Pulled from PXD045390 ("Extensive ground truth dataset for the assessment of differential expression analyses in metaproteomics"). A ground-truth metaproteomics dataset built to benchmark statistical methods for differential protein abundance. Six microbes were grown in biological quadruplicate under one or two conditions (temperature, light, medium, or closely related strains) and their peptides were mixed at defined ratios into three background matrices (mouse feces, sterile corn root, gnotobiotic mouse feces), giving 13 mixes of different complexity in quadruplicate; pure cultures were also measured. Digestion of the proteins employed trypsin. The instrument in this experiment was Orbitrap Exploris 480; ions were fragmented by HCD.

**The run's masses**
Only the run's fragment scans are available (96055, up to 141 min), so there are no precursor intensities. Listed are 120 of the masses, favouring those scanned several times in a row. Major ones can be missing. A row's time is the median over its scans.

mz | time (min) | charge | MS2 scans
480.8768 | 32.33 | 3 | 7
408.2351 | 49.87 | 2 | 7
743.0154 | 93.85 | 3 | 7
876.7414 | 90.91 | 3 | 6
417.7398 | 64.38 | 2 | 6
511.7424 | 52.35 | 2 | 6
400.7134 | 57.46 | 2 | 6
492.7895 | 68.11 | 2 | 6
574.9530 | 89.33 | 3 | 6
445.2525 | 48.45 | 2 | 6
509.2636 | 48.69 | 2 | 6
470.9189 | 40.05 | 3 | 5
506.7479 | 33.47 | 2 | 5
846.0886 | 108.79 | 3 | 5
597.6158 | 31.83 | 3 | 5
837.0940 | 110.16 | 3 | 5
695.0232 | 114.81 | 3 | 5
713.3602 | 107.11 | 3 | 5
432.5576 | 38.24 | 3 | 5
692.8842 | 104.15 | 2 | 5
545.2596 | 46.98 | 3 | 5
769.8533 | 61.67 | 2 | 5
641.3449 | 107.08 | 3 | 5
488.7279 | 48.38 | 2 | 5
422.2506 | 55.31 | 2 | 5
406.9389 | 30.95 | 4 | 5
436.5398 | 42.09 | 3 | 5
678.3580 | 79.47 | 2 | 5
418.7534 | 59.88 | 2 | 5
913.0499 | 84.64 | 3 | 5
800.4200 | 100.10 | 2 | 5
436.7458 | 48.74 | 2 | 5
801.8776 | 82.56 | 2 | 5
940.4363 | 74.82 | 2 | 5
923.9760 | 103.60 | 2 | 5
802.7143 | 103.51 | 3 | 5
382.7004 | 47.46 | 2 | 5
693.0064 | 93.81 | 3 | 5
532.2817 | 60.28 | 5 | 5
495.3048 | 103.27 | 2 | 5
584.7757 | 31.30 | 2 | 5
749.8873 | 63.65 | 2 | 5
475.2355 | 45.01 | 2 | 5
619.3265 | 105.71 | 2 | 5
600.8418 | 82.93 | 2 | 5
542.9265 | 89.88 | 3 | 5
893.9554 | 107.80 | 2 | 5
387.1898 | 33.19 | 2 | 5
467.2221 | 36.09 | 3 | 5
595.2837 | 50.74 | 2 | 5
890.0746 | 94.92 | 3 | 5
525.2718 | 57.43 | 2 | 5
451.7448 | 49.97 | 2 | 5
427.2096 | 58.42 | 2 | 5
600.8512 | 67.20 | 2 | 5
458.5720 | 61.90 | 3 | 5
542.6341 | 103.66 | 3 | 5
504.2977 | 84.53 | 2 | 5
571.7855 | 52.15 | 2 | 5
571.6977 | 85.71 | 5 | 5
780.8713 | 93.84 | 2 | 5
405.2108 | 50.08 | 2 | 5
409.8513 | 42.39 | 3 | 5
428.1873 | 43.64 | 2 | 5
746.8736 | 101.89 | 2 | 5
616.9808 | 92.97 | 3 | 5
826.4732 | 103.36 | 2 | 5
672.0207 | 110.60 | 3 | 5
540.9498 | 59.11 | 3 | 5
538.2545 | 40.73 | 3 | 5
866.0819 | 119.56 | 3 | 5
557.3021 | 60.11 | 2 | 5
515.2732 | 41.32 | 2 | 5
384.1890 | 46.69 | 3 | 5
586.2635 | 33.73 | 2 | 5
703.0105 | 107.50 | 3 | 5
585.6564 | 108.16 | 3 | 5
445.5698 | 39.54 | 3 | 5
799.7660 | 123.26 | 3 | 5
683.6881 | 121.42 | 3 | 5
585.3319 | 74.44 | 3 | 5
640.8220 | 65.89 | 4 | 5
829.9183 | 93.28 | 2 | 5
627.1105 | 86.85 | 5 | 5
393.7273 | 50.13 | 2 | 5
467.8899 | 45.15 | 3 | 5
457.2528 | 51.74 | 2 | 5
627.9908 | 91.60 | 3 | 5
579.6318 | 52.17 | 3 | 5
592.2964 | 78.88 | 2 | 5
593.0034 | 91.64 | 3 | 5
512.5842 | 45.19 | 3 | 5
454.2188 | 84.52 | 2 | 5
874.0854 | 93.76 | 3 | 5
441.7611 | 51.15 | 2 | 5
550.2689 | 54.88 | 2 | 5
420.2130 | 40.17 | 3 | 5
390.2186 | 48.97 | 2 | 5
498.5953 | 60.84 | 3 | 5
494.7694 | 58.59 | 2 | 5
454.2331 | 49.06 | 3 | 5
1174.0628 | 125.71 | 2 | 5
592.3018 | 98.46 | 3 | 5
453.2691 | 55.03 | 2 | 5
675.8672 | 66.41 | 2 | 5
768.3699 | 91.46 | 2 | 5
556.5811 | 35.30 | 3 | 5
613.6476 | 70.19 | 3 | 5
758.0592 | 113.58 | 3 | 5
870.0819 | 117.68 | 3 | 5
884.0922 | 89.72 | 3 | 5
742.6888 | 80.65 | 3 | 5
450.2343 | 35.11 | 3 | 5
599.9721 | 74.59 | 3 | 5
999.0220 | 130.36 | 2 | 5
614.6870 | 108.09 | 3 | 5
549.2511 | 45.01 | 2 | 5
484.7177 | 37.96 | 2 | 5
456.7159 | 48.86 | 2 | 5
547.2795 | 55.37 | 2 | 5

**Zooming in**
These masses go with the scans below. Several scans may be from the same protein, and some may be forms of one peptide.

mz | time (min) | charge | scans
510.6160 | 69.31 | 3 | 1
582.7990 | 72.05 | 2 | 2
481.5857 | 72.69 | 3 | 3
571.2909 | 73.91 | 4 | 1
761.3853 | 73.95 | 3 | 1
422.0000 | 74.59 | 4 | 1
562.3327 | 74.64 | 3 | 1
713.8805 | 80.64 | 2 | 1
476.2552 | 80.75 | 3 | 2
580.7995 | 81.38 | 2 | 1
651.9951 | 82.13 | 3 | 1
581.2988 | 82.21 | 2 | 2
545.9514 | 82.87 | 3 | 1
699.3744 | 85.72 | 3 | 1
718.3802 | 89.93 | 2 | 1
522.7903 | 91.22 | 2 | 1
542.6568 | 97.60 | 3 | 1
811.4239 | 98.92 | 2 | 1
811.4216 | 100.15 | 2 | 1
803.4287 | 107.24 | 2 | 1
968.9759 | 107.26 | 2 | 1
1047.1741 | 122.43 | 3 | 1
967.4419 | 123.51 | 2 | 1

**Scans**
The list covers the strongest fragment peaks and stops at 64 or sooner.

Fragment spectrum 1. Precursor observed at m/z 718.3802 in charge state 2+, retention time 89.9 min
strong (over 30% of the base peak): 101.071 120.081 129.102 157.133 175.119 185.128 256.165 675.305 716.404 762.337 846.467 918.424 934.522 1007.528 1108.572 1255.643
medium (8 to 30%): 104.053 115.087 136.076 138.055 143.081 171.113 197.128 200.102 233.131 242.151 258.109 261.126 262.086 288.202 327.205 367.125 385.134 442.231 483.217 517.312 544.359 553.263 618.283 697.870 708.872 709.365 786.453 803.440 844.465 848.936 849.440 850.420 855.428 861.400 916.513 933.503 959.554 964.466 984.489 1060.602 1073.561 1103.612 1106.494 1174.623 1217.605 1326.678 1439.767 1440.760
Proposed sequence: QGDTVPVTLTFEK selected as M+1 (uncertain)
Source protein: Conserved hypothetical exported protein (RL2570, Q1MG65, Rhizobium johnstonii), if the peptide is right
Matched peaks: a1 101.071; F immonium 120.081; y1-H2O 129.102; b4-NH3 385.134; b5-H2O 483.217; precursor-H2O(2+) 708.872; precursor-NH3(2+) 709.365; y8-H2O 916.513; y8 934.522

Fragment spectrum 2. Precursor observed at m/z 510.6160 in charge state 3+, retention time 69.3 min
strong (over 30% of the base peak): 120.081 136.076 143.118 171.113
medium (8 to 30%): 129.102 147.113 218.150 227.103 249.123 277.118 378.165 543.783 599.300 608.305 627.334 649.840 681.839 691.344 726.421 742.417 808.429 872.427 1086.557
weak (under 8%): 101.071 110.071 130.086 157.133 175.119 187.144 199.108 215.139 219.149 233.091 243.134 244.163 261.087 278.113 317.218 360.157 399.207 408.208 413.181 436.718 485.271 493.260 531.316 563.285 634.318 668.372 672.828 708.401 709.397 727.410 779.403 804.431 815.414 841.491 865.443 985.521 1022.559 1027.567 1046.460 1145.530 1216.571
Proposed sequence: QLKDGIAIGAGEMVK (probable)
Source protein: Conserved hypothetical exported protein (RL2570, Q1MG65, Rhizobium johnstonii)
Matched peaks: a1 101.071; y1-H2O 129.102; y1-NH3 130.086; y1 147.113; b4 485.271; y5 563.285; y6 634.318; y7 691.344; b7-H2O 708.401; y8 804.431; y11-H2O 1027.567
Probably mixed in: AVFETLGM(+15.99)HDVVAK, charge 3, m/z 511.60; its peaks: b2 171.113; y2 218.150; y3 317.218; y5 531.316; y6 668.372; y8 872.427; y10 1086.557; b11 1216.571

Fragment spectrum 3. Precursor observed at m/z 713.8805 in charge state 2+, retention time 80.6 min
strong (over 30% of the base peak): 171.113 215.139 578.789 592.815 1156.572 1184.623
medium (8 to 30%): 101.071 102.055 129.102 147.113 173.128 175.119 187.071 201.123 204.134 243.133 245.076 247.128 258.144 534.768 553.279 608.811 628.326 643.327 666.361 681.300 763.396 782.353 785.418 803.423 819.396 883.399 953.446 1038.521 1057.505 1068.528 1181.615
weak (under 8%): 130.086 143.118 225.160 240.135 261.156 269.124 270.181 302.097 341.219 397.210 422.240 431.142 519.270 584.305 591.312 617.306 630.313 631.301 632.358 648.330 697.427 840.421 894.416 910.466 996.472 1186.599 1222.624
Proposed sequence: LEPGNLHLMFQK (secure)
Source protein: Conserved hypothetical exported protein (RL2570, Q1MG65, Rhizobium johnstonii)
Matched peaks: Q immonium 101.071; E immonium 102.055; y1-H2O 129.102; y1-NH3 130.086; y1 147.113; a2 215.139; b2 243.133; y2-NH3 258.144; PGN internal 269.124; b4 397.210; y3 422.240; PGNLH internal 519.270; y4 553.279; y10-NH3(2+) 584.305; y10(2+) 592.815; y11-H2O(2+) 648.330; y5 666.361; y6 803.423; y10 1184.623
Probably mixed in: LSENGGKVPADLLD, charge 2, m/z 714.37; its peaks: b2 201.123; y2 247.128; y6 643.327; b8 785.418; b11 1068.528; b12 1181.615

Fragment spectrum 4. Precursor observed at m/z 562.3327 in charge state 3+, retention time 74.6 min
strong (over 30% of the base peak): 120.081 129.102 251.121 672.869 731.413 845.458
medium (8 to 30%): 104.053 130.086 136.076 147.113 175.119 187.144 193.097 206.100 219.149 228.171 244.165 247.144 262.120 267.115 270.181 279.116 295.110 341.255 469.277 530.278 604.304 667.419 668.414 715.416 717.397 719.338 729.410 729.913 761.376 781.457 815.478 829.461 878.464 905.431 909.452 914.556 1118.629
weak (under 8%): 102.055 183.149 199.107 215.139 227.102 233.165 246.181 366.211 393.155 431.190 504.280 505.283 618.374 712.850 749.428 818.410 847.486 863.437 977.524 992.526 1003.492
Proposed sequence: VKLPEGFVFAKPQPK (secure)
Source protein: Conserved hypothetical exported protein (RL2570, Q1MG65, Rhizobium johnstonii)
Matched peaks: E immonium 102.055; F immonium 120.081; y1-H2O 129.102; y1-NH3 130.086; y1 147.113; b2 228.171; y2 244.165; b3 341.255; PEGF internal 431.190; y4 469.277; y6 668.414; y12(2+) 672.869; y13(2+) 729.410; y13(2+) iso1 729.913; y7 815.478; y10 1118.629

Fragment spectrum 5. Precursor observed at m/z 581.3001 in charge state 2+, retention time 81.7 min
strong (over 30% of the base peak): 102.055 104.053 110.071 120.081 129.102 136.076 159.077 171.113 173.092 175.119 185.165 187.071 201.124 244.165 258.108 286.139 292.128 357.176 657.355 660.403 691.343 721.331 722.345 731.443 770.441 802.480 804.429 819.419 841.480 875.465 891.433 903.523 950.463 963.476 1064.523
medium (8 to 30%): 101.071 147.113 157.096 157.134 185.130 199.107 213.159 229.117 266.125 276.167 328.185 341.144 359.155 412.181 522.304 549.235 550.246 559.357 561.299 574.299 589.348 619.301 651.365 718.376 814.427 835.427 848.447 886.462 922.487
Proposed sequence: DGIAIGAGEMVK selected as M+1 (favoured)
Source protein: Conserved hypothetical exported protein (RL2570, Q1MG65, Rhizobium johnstonii), if the peptide is right
Matched peaks: E immonium 102.055; M immonium 104.053; y1-H2O 129.102; y1 147.113; b3 286.139; b4 357.176; y7 691.343; y8 804.429; y9 875.465

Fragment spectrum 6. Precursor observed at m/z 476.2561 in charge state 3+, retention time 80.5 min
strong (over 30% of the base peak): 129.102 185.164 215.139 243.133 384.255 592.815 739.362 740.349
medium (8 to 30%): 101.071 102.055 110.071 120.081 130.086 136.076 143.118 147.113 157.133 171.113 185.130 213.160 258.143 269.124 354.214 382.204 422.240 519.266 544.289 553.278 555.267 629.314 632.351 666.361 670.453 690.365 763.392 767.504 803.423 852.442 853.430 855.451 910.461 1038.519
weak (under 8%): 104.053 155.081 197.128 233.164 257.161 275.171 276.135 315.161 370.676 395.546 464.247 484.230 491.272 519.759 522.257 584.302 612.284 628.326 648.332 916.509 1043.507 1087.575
The same neutral mass as scan 3, at another charge and at about the same time. Shared peaks include that scan's b2, y1, y3, y4, y5, y6 and y10(2+).
Proposed sequence: LEPGNLHLMFQK (secure)
Source protein: Conserved hypothetical exported protein (RL2570, Q1MG65, Rhizobium johnstonii)
Matched peaks: Q immonium 101.071; E immonium 102.055; M immonium 104.053; H immonium 110.071; F immonium 120.081; y1-H2O 129.102; y1-NH3 130.086; y1 147.113; PG internal 155.081; a2 215.139; b2 243.133; y2-H2O 257.161; y2-NH3 258.143; PGN internal 269.124; y2 275.171; FQ internal 276.135; y10(3+) 395.546; y3 422.240; PGNLH internal 519.266; y9(2+) 544.289; y4 553.278; y10-NH3(2+) 584.302; y10(2+) 592.815; PGNLHL internal 632.351; y11-H2O(2+) 648.332; y5 666.361; y6 803.423; y7 916.509; y9 1087.575

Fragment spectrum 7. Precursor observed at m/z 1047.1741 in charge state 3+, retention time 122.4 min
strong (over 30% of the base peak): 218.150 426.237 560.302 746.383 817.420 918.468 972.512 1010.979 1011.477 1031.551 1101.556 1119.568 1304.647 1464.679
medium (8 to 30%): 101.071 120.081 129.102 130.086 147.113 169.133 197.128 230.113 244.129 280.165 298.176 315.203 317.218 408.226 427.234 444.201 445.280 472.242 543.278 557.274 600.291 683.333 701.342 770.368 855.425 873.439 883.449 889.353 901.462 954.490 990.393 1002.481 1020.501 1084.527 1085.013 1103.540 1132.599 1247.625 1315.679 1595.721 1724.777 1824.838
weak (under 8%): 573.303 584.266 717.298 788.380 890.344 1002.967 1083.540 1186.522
Proposed sequence: VSGVEAGTSLAFPVTQMC(+57.02)GDTLTAWDQVAK (secure)
Source protein: Conserved hypothetical exported protein (RL2570, Q1MG65, Rhizobium johnstonii)
Matched peaks: Q immonium 101.071; F immonium 120.081; y1-H2O 129.102; y1-NH3 130.086; y1 147.113; PV-CO internal 169.133; PV internal 197.128; y2 218.150; TQ internal 230.113; b3 244.129; PVT-H2O internal 280.165; PVT internal 298.176; y3 317.218; PVTQ internal 426.237; y4 445.280; b5 472.242; b6 543.278; PVTQM internal 557.274; y5 560.302; b8-H2O 683.333; b8 701.342; y6 746.383; b9-H2O 770.368; b9 788.380; y7 817.420; b10-H2O 883.449; b10 901.462; y8 918.468; b11-H2O 954.490; y18(2+) 1010.979; y18(2+) iso1 1011.477; y9 1031.551; b12-H2O 1101.556; b12 1119.568; y10 1132.599; y11 1247.625; y12 1304.647; b14 1315.679; y13 1464.679; y14 1595.721; y16 1824.838

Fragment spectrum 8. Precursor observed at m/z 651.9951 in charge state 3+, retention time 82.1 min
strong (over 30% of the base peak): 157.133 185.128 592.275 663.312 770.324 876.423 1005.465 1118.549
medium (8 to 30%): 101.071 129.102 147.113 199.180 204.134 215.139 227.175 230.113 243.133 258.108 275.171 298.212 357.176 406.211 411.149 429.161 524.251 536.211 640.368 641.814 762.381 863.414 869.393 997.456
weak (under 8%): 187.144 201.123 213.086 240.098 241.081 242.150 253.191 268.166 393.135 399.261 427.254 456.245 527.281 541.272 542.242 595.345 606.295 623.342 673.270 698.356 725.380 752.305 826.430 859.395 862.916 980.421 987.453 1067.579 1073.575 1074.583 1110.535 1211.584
Proposed sequence: QESTILATLQVPHGC(+57.02)DGK (secure)
Source protein: Conserved hypothetical exported protein (RL2570, Q1MG65, Rhizobium johnstonii)
Matched peaks: a1 101.071; y1-H2O 129.102; y1 147.113; y2 204.134; a2 230.113; y4(2+) 240.098; b2-NH3 241.081; b2 258.108; TILA internal 399.261; b4-NH3 429.161; y5 536.211; b5-NH3 542.242; y11(2+) 606.295; y12(2+) 641.814; y6 673.270; y13(2+) 698.356; b7-H2O 725.380; y7 770.324; b8-H2O 826.430; y8 869.393; y9-NH3 980.421; y9 997.456; b10-H2O 1067.579; y10 1110.535; y11 1211.584
Probably mixed in: ALLENVAGEMGAK, charge 2, m/z 651.84; its peaks: b2 185.128; y3 275.171; b3 298.212; y4 406.211; b4 427.254; y6 592.275; b6 640.368; y7 663.312; y8 762.381; y9 876.423; y10 1005.465; y11 1118.549

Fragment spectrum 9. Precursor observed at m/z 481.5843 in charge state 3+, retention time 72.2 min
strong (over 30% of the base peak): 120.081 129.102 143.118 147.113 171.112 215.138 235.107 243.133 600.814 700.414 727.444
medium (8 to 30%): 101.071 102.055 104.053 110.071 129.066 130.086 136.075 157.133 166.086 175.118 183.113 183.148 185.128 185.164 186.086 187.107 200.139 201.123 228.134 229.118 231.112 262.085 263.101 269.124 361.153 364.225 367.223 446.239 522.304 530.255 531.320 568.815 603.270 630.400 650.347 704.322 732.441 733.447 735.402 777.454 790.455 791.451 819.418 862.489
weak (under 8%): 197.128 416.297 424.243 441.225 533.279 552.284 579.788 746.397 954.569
Against scan 6, this peptide measures about 15.98 Da heavier. Shared peaks include that scan's b2 and y1. Moved by the same mass, divided by the ion's charge: scan 6's y6 to 819.418, y9(2+) to 552.284, y10(2+) to 600.814.
Proposed sequence: LEPGNLHLM(+15.99)FQK (probable)
Source protein: Conserved hypothetical exported protein (RL2570, Q1MG65, Rhizobium johnstonii)
Matched peaks: Q immonium 101.071; E immonium 102.055; M immonium 104.053; H immonium 110.071; F immonium 120.081; y1-H2O 129.102; y1-NH3 130.086; y1 147.113; a2 215.138; b2 243.133; PGN internal 269.124; y9(2+) 552.284; y10-CH4SO(2+) 568.815; y10(2+) 600.814; y6 819.418
Probably mixed in: IEVM(+15.99)NIPVDKIR, charge 3, m/z 481.60; its peaks: y1 175.118; y3 416.297; y4 531.320; y6 727.444; y8 954.569

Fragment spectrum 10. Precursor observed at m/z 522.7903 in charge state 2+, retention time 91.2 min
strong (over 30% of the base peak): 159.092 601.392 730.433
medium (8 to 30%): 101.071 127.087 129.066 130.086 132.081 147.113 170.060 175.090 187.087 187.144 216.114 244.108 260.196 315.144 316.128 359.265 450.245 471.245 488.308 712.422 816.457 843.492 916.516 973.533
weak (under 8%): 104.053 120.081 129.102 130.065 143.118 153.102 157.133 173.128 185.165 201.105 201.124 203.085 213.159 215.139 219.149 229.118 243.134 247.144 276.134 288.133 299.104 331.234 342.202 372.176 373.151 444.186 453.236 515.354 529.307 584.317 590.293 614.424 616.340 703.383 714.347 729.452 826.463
Proposed sequence: AGWELEVIK (secure)
Source protein: Conserved hypothetical exported protein (RL2570, Q1MG65, Rhizobium johnstonii)
Matched peaks: a2 101.071; b2 129.066; y1-H2O 129.102; y1-NH3 130.086; y1 147.113; W immonium 159.092; VI-CO internal 185.165; EV-CO internal 201.124; VI internal 213.159; EL-CO internal 215.139; GW-CO internal 216.114; EV internal 229.118; EL internal 243.134; GW internal 244.108; y2 260.196; WE-CO internal 288.133; b3 315.144; WE internal 316.128; LEV internal 342.202; y3 359.265; ELE internal 372.176; GWE internal 373.151; b4 444.186; y7-NH3(2+) 450.245; ELEV internal 471.245; y4 488.308; y5 601.392; y6-H2O 712.422; y6 730.433; y7 916.516; y8 973.533
Probably mixed in: AMNDVLAALK, charge 2, m/z 523.29; its peaks: b2 203.085; y3 331.234; y5 515.354; y6 614.424; y7 729.452; y8 843.492

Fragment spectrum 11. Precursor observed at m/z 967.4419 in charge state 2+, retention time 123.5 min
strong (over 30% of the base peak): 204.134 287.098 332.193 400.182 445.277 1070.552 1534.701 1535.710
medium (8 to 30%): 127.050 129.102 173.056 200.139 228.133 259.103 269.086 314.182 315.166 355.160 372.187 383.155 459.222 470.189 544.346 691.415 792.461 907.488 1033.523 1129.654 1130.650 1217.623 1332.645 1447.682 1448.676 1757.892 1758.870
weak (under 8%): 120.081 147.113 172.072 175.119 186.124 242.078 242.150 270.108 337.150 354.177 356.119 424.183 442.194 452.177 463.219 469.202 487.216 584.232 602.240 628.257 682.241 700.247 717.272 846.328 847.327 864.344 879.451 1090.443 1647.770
Proposed sequence: N(+0.98)GNLSDDFYDTFVIQGK (probable); else NGN(+0.98)LSDDFYDTFVIQGK (outside chance)
Positional isomers that this scan does not fully resolve.
Source protein: Conserved hypothetical exported protein (RL2570, Q1MG65, Rhizobium johnstonii)
Matched peaks (top candidate): F immonium 120.081; y1-H2O 129.102; y1 147.113; GN internal 172.072; b2 173.056; y2-H2O 186.124; NL-CO internal 200.139; y2 204.134; NL internal 228.133; IQ internal 242.150; a3 259.103; b3-H2O 269.086; b3 287.098; y3-H2O 314.182; y3-NH3 315.166; y3 332.193; a4 372.187; b4-NH3 383.155; b4 400.182; y4 445.277; a5 459.222; DTFV internal 463.219; b5-H2O 469.202; b5-NH3 470.189; b5 487.216; y5 544.346; b6-H2O 584.232; b6 602.240; y6 691.415; b7-NH3 700.247; b7 717.272; y7 792.461; b8-H2O 846.328; b8 864.344; y8 907.488; y9 1070.552; y10 1217.623; y11 1332.645; y12 1447.682; y12 iso1 1448.676; y13 1534.701; y13 iso1 1535.710

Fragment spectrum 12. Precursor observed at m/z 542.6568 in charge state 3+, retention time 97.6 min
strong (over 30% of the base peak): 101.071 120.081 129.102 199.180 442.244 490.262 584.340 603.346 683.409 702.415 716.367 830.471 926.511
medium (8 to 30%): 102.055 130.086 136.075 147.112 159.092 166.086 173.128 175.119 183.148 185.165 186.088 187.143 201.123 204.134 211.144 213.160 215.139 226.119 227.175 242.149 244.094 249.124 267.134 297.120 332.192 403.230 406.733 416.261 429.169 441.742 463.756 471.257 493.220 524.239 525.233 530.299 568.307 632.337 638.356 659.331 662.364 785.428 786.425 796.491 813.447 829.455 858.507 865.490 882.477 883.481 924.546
Proposed sequence: AGKVDLVLQVLSAQGK (secure)
Source protein: Conserved hypothetical exported protein (RL2570, Q1MG65, Rhizobium johnstonii)
Matched peaks: a2 101.071; b3-H2O(2+) 120.081; y1-H2O 129.102; y1-NH3 130.086; y1 147.112; LS-CO internal 173.128; LV-CO internal 185.165; QG internal 186.088; LS internal 201.123; y2 204.134; LV internal 213.160; LQ internal 242.149; y3 332.192; y4 403.230; y8-H2O(2+) 406.733; b5 471.257; y5 490.262; b6 584.340; y6 603.346; b7 683.409; y7 702.415; b8 796.491; y8-NH3 813.447; y8 830.471; b9 924.546
Probably mixed in: GSVQTIIPLGENGALR, charge 3, m/z 542.30; its peaks: y1 175.119; y4 416.261; y7 716.367; y8 829.455; y9 926.511

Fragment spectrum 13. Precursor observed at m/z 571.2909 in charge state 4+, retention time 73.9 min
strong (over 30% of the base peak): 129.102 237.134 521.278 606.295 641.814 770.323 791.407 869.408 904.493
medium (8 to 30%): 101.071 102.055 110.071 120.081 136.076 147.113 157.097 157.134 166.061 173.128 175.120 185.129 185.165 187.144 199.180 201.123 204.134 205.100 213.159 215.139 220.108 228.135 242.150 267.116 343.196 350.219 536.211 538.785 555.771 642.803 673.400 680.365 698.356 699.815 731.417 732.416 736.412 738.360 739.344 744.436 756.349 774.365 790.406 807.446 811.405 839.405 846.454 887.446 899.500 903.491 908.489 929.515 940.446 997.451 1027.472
Against scan 8, this peptide measures about 328.17 Da heavier. Recurring here: scan 8's y1, y2, y5, y7, y9, y11(2+), y12(2+) and y13(2+).
Proposed sequence: EAKQESTILATLQVPHGC(+57.02)DGK (secure)
Source protein: Conserved hypothetical exported protein (RL2570, Q1MG65, Rhizobium johnstonii)
Matched peaks: Q immonium 101.071; a1 102.055; H immonium 110.071; y1-H2O 129.102; y1 147.113; y2 204.134; TLQ internal 343.196; y5 536.211; y10(2+) 555.771; y11(2+) 606.295; y12(2+) 641.814; y13(2+) 698.356; b7-H2O 756.349; y7 770.323; b7 774.365; b8 887.446; y9 997.451
Probably mixed in: LSEMYADLAK, charge 2, m/z 570.78; its peaks: b2 201.123; y6 680.365; y7 811.405; y8 940.446; y9 1027.472

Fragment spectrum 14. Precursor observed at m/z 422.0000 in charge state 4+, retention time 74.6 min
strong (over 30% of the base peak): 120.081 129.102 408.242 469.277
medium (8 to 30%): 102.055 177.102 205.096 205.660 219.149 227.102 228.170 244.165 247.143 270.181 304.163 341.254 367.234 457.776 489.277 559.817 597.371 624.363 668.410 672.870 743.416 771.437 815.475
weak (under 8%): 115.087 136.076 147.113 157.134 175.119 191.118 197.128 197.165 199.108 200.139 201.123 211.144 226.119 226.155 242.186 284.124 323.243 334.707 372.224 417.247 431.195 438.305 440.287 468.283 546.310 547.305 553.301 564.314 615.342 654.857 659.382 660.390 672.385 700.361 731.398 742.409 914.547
Same neutral mass as scan 4, in a different charge state and at about the same time. The peaks in common include scan 4's b2, b3, y1, y2, y4, y6, y7 and y12(2+).
Proposed sequence: VKLPEGFVFAKPQPK (secure)
Source protein: Conserved hypothetical exported protein (RL2570, Q1MG65, Rhizobium johnstonii)
Matched peaks: E immonium 102.055; F immonium 120.081; y1-H2O 129.102; y1 147.113; GF-CO internal 177.102; PE-CO internal 199.108; AK internal 200.139; GF internal 205.096; b2-NH3 211.144; FV-CO internal 219.149; PQ internal 226.119; y2-H2O 226.155; PE internal 227.102; b2 228.170; KL internal 242.186; y2 244.165; FV internal 247.143; PEG internal 284.124; GFV internal 304.163; b3-H2O 323.243; y6(2+) 334.707; b3 341.254; y3 372.224; y7(2+) 408.242; PEGF internal 431.195; b4 438.305; y8(2+) 457.776; KLPE internal 468.283; y4 469.277; y10(2+) 559.817; y5 597.371; y11-H2O(2+) 615.342; y6 668.410; y12(2+) 672.870; b7 771.437; y7 815.475; y8 914.547

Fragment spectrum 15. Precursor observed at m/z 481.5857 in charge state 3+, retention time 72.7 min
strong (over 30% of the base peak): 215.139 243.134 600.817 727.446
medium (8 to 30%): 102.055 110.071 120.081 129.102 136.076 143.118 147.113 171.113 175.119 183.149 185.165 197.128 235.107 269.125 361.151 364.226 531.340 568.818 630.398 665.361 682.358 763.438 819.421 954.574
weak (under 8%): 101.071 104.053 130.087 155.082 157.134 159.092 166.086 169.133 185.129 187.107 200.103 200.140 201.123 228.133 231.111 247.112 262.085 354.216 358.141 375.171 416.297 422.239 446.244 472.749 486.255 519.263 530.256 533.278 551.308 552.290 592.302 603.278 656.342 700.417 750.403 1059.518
Same precursor as scan 9 and at about the same time. Recurring here: scan 9's b2, y1, y6, y9(2+) and y10(2+).
Proposed sequence: LEPGNLHLM(+15.99)FQK (secure)
Source protein: Conserved hypothetical exported protein (RL2570, Q1MG65, Rhizobium johnstonii)
Matched peaks: Q immonium 101.071; E immonium 102.055; M immonium 104.053; H immonium 110.071; F immonium 120.081; y1-H2O 129.102; y1-NH3 130.087; y1 147.113; a2 215.139; b2 243.134; PGN internal 269.125; y3 422.239; y9(2+) 552.290; y10-CH4SO(2+) 568.818; y10-NH3(2+) 592.302; y10(2+) 600.817; y5 682.358; y6 819.421
Probably mixed in: IEVM(+15.99)NIPVDKIR, charge 3, m/z 481.60; its peaks: y1 175.119; y3 416.297; b5 603.278; y5 630.398; y6 727.446; y8 954.574

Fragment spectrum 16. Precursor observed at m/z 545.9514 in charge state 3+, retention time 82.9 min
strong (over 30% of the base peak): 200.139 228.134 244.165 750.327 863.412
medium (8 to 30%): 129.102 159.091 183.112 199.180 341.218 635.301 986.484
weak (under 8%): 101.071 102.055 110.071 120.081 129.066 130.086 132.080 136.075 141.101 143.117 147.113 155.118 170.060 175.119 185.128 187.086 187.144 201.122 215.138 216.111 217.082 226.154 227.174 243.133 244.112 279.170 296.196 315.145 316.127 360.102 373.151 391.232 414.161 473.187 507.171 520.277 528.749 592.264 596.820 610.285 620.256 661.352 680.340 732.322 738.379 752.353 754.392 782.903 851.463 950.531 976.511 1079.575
Against scan 10, the neutral mass is about 591.27 Da heavier. Shared peaks include that scan's b2, b3 and y1. Moved by the same mass: that scan's y2 to 851.463 (y7 here), y3 to 950.531 (y8 here), y4 to 1079.575 (y9 here).
Proposed sequence: AGWELEVIKGDYQK (probable)
Source protein: Conserved hypothetical exported protein (RL2570, Q1MG65, Rhizobium johnstonii)
Matched peaks: a2 101.071; E immonium 102.055; b2 129.066; y1-H2O 129.102; y1-NH3 130.086; Y immonium 136.075; y1 147.113; W immonium 159.091; b3 315.145; y5 610.285; y11(2+) 661.352; y6 738.379; y12(2+) 754.392; y13(2+) 782.903; y7 851.463; y8 950.531; y9 1079.575
Probably mixed in: NLIDDEFPK, charge 2, m/z 545.77; its peaks: b2 228.134; y2 244.165; b3 341.218; y3 391.232; y4 520.277; y5 635.301; y6 750.327; y7 863.412

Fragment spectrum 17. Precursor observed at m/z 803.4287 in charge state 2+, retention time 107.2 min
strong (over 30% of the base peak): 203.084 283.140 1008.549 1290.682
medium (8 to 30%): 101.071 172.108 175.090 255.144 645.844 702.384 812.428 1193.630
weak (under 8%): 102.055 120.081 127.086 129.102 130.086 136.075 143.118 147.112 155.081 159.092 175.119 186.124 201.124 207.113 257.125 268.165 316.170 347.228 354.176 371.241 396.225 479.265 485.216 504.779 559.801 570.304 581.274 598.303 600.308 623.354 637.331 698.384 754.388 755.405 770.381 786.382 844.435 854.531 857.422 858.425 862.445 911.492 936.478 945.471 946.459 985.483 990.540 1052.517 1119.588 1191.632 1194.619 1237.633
Proposed sequence: AMLPGQPVGGGFFTVK (secure)
Source protein: Conserved hypothetical exported protein (RL2570, Q1MG65, Rhizobium johnstonii)
Matched peaks: Q immonium 101.071; F immonium 120.081; PG-CO internal 127.086; y1-H2O 129.102; y1-NH3 130.086; y1 147.112; PG internal 155.081; a2 175.090; TV internal 201.124; b2 203.084; LPG internal 268.165; PGQ internal 283.140; b3 316.170; y3 347.228; LPGQ internal 396.225; y10(2+) 504.779; y11-H2O(2+) 559.801; a6 570.304; b6-NH3 581.274; b6 598.303; y5-H2O 623.354; y13-NH3(2+) 637.331; y13(2+) 645.844; y6 698.384; y14(2+) 702.384; y7 755.405; y8 812.428; y9 911.492; y10-H2O 990.540; y10 1008.549; y11-NH3 1119.588; y12 1193.630; y13 1290.682

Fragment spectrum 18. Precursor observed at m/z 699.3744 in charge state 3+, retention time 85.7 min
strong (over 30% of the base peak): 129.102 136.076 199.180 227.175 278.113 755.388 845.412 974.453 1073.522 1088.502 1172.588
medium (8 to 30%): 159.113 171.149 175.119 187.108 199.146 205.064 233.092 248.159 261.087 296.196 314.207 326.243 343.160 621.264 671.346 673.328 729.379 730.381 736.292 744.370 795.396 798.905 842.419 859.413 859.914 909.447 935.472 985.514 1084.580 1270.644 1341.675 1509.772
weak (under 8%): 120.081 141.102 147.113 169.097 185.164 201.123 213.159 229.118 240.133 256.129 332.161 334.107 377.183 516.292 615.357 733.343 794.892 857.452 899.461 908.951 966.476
Proposed sequence: LLSVSSPAAGEVQIHEMVTK (favoured); else LISVSSPAAGEVQIHEMVTK (outside chance)
Mass alone cannot separate the I and L versions.
Source protein: Conserved hypothetical exported protein (RL2570, Q1MG65, Rhizobium johnstonii)
Matched peaks (top candidate): y1-H2O 129.102; y1 147.113; a2 199.180; b2 227.175; PAA internal 240.133; y2 248.159; SPA internal 256.129; b3-H2O 296.196; b3 314.207; MVT internal 332.161; SSPA internal 343.160; y12(2+) 671.346; y6 744.370; y14(2+) 755.388; y15(2+) 798.905; y16(2+) 842.419; y7 857.452; y18(2+) 935.472; y8 985.514; y9 1084.580; y11 1270.644; y12 1341.675; y14 1509.772
Probably mixed in: ILVVEDDVNLNR, charge 2, m/z 699.88; its peaks: y1 175.119; b3 326.243; y4 516.292; y5 615.357; y6 730.381; y7 845.412; y8 974.453; y9 1073.522; y10 1172.588

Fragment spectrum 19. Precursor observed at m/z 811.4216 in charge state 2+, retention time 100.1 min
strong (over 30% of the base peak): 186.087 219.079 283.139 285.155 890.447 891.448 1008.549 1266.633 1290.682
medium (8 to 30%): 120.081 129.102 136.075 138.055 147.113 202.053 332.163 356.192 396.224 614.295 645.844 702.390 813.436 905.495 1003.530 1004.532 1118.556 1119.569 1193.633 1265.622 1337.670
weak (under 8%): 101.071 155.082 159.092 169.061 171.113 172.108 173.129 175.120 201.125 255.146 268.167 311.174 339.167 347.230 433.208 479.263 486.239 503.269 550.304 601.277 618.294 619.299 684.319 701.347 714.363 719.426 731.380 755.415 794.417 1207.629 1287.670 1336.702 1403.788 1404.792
Relative to scan 17, the neutral mass is about 15.99 Da heavier. Shared peaks include that scan's y1, y3, y7, y10, y12, y13, y13(2+) and y14(2+). Moved by the same mass: that scan's b3 to 332.163, b6 to 614.295.
Proposed sequence: AM(+15.99)LPGQPVGGGFFTVK (secure)
Source protein: Conserved hypothetical exported protein (RL2570, Q1MG65, Rhizobium johnstonii)
Matched peaks: Q immonium 101.071; F immonium 120.081; y1-H2O 129.102; y1 147.113; b2-CH4SO 155.082; b2 219.079; b3-CH4SO 268.167; PGQ internal 283.139; PVGG internal 311.174; b3 332.163; y3 347.230; LPGQ internal 396.224; PGQPV internal 479.263; b5 486.239; b6 614.295; y13(2+) 645.844; y14(2+) 702.390; y7 755.415; y8-H2O 794.417; y10 1008.549; y11-NH3 1119.569; y12 1193.633; y13 1290.682; y14 1403.788; y14 iso1 1404.792
Probably mixed in: ANVAFDIPQFNGTAR, charge 2, m/z 810.91; its peaks: y1 175.120; b2 186.087; b3 285.155; b4 356.192; b6 618.294; y8 890.447; y9 1003.530; y10 1118.556; y11 1265.622

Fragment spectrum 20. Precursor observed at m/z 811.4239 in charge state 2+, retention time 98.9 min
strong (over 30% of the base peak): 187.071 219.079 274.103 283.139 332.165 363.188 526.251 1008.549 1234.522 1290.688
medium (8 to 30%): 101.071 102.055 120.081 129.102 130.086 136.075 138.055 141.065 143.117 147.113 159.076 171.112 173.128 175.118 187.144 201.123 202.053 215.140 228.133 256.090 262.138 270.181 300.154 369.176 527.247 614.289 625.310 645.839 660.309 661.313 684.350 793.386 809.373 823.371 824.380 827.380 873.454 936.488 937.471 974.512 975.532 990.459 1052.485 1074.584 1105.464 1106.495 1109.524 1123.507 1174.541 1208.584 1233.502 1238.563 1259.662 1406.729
The same precursor as scan 19. The peaks in common include scan 19's b2, b3, b6, y1, y10, y13 and y13(2+).
Proposed sequence: AM(+15.99)LPGQPVGGGFFTVK (probable)
Source protein: Conserved hypothetical exported protein (RL2570, Q1MG65, Rhizobium johnstonii)
Matched peaks: Q immonium 101.071; F immonium 120.081; y1-H2O 129.102; y1-NH3 130.086; y1 147.113; b2 219.079; PGQ internal 283.139; b3 332.165; b6 614.289; y13(2+) 645.839; b8-NH3 793.386; y10 1008.549; y13 1290.688

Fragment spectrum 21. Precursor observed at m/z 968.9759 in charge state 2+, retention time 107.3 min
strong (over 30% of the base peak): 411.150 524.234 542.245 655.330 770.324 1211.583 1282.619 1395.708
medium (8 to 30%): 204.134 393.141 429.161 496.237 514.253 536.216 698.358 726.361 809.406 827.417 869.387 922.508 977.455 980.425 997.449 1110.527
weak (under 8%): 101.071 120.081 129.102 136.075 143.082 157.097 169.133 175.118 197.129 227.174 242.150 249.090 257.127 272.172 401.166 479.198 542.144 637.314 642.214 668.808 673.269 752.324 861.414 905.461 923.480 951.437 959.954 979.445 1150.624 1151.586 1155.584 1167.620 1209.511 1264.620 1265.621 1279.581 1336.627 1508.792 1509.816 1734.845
Against scan 8, this peptide measures about 17.03 Da lighter. Recurring here: scan 8's y5, y6, y7, y8, y9, y10, y11 and y13(2+).
Proposed sequence: (-17.03)-QESTILATLQVPHGC(+57.02)DGK (secure)
Source protein: Conserved hypothetical exported protein (RL2570, Q1MG65, Rhizobium johnstonii)
Matched peaks: Q immonium 101.071; y1-H2O 129.102; VP-CO internal 169.133; VP internal 197.129; y2 204.134; IL internal 227.174; LQ internal 242.150; a4 401.166; b4-H2O 411.150; b4 429.161; y4 479.198; a5 514.253; b5-H2O 524.234; y5 536.216; b5 542.245; b6-H2O 637.314; b6 655.330; y6 673.269; y13(2+) 698.358; b7 726.361; y7-H2O 752.324; y7 770.324; b8-H2O 809.406; b8 827.417; y8 869.387; b9-NH3 923.480; precursor-H2O(2+) 959.954; y9-H2O 979.445; y9-NH3 980.425; y9 997.449; y10 1110.527; b11 1167.620; y11 1211.583; y12-H2O 1264.620; y12-H2O iso1 1265.621; y12 1282.619; y13 1395.708; y14 1508.792

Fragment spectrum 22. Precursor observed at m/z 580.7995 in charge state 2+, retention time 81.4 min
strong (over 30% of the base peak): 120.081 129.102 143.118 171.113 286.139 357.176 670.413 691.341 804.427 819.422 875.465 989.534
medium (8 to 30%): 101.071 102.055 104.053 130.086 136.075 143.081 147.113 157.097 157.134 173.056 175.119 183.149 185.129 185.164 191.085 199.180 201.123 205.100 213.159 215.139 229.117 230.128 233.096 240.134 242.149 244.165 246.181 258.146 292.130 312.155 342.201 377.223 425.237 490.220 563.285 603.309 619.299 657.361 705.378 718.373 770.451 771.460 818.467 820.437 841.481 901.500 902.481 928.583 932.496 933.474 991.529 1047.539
Against scan 2, this peptide measures about 369.24 Da lighter. The peaks in common include scan 2's y1, y5, y7 and y8.
Proposed sequence: DGIAIGAGEMVK (secure)
Source protein: Conserved hypothetical exported protein (RL2570, Q1MG65, Rhizobium johnstonii)
Matched peaks: E immonium 102.055; M immonium 104.053; y1-H2O 129.102; y1-NH3 130.086; y1 147.113; b2 173.056; GIA internal 242.149; y2 246.181; a3 258.146; b3 286.139; b4 357.176; y3 377.223; y5 563.285; y7 691.341; y8 804.427; y9 875.465

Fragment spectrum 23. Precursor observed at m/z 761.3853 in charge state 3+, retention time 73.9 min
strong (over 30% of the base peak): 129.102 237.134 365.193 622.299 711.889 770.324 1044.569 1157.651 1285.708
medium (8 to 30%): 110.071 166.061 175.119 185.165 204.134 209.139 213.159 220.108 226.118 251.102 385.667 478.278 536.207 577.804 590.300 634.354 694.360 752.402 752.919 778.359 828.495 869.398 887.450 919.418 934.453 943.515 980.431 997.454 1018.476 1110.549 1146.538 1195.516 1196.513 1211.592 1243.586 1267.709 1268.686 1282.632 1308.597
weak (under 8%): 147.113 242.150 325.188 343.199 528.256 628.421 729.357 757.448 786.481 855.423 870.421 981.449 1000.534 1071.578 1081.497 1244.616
The same neutral mass as scan 13, at another charge and at about the same time. Recurring here: that scan's b8, y1, y2, y5, y7 and y9.
Proposed sequence: EAKQESTILATLQVPHGC(+57.02)DGK (secure)
Source protein: Conserved hypothetical exported protein (RL2570, Q1MG65, Rhizobium johnstonii)
Matched peaks: H immonium 110.071; y1-H2O 129.102; y1 147.113; y2 204.134; QVP internal 325.188; TLQ internal 343.199; y7(2+) 385.667; y5 536.207; b11-H2O(2+) 577.804; b12-H2O(2+) 634.354; y7 770.324; y8 869.398; b8-NH3 870.421; b8 887.450; y9-NH3 980.431; y9 997.454; b9 1000.534; b10 1071.578; y10 1110.549; y11 1211.592; b12-H2O 1267.709; b12-NH3 1268.686; y12 1282.632; b12 1285.708
Probably mixed in: VHQLTDAEVLQIR, charge 2, m/z 761.42; its peaks: y1 175.119; b2 237.134; b3 365.193; b4 478.278; y7 828.495; y9 1044.569; y10 1157.651

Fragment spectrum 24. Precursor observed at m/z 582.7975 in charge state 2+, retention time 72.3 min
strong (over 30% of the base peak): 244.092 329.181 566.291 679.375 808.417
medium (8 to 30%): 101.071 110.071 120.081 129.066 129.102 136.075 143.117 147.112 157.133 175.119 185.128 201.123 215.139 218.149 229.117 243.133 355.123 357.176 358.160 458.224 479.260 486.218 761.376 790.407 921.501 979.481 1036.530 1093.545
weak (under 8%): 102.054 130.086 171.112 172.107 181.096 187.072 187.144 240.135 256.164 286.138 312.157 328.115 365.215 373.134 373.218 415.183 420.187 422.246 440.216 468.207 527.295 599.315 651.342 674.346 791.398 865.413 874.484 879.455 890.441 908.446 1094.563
Proposed sequence: AGDLEISGGFAK (secure)
Source protein: Conserved hypothetical exported protein (RL2570, Q1MG65, Rhizobium johnstonii)
Matched peaks: a2 101.071; E immonium 102.054; F immonium 120.081; b2 129.066; y1-H2O 129.102; y1-NH3 130.086; y1 147.112; y2-NH3 201.123; LE-CO internal 215.139; y2 218.149; DL internal 229.117; LE internal 243.133; b3 244.092; GDL internal 286.138; a4 329.181; b4 357.176; DLE internal 358.160; y3 365.215; GDLE internal 415.183; a5 458.224; b5-H2O 468.207; y5 479.260; b5 486.218; y6 566.291; y7 679.375; y8-H2O 790.407; y8-NH3 791.398; y8 808.417; y9 921.501; y10 1036.530; y11 1093.545
Probably mixed in: ALAFSSDVTPR, charge 2, m/z 582.31; its peaks: y1 175.119; b2 185.128; b3 256.164; y3 373.218; y6 674.346; y7 761.376; y8 908.446; y9 979.481

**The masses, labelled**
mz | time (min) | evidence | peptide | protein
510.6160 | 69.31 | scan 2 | QLKDGIAIGAGEMVK | Conserved hypothetical exported protein (Q1MG65)
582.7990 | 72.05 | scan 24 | AGDLEISGGFAK | Conserved hypothetical exported protein (Q1MG65)
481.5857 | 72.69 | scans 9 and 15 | LEPGNLHLM(+15.99)FQK | Conserved hypothetical exported protein (Q1MG65)
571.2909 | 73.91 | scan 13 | EAKQESTILATLQVPHGC(+57.02)DGK | Conserved hypothetical exported protein (Q1MG65)
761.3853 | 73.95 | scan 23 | EAKQESTILATLQVPHGC(+57.02)DGK | Conserved hypothetical exported protein (Q1MG65)
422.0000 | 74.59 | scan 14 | VKLPEGFVFAKPQPK | Conserved hypothetical exported protein (Q1MG65)
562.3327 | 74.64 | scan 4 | VKLPEGFVFAKPQPK | Conserved hypothetical exported protein (Q1MG65)
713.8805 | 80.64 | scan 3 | LEPGNLHLMFQK | Conserved hypothetical exported protein (Q1MG65)
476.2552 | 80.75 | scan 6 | LEPGNLHLMFQK | Conserved hypothetical exported protein (Q1MG65)
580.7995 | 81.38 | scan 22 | DGIAIGAGEMVK | Conserved hypothetical exported protein (Q1MG65)
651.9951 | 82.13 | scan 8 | QESTILATLQVPHGC(+57.02)DGK | Conserved hypothetical exported protein (Q1MG65)
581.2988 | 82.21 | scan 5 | DGIAIGAGEMVK selected as M+1 (uncertain) | Conserved hypothetical exported protein (Q1MG65), if the peptide is right
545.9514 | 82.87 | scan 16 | AGWELEVIKGDYQK | Conserved hypothetical exported protein (Q1MG65)
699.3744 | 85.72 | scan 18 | LLSVSSPAAGEVQIHEMVTK (I or L uncertain) | Conserved hypothetical exported protein (Q1MG65)
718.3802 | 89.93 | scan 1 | QGDTVPVTLTFEK selected as M+1 (uncertain) | Conserved hypothetical exported protein (Q1MG65), if the peptide is right
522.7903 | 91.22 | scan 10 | AGWELEVIK | Conserved hypothetical exported protein (Q1MG65)
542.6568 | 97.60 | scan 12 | AGKVDLVLQVLSAQGK | Conserved hypothetical exported protein (Q1MG65)
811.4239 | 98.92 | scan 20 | AM(+15.99)LPGQPVGGGFFTVK | Conserved hypothetical exported protein (Q1MG65)
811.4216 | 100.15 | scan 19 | AM(+15.99)LPGQPVGGGFFTVK | Conserved hypothetical exported protein (Q1MG65)
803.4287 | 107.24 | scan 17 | AMLPGQPVGGGFFTVK | Conserved hypothetical exported protein (Q1MG65)
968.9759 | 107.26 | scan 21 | (-17.03)-QESTILATLQVPHGC(+57.02)DGK | Conserved hypothetical exported protein (Q1MG65)
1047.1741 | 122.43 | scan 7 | VSGVEAGTSLAFPVTQMC(+57.02)GDTLTAWDQVAK | Conserved hypothetical exported protein (Q1MG65)
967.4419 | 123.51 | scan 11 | N(+0.98)GNLSDDFYDTFVIQGK (site uncertain) | Conserved hypothetical exported protein (Q1MG65)

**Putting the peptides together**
- Scans 2, 3, 4, 6, 7, 8, 9, 10, 11, 12, 13, 14, 15, 16, 17, 18, 19, 20, 21, 22, 23 and 24: 14 peptides of Conserved hypothetical exported protein (RL2570, Q1MG65, Rhizobium johnstonii). These scans cover residues 39-59, 66-94, 114-160, 210-237, 246-265, 273-299 and 319-334 of its 334 residues. Scans 1 and 5 may belong here too.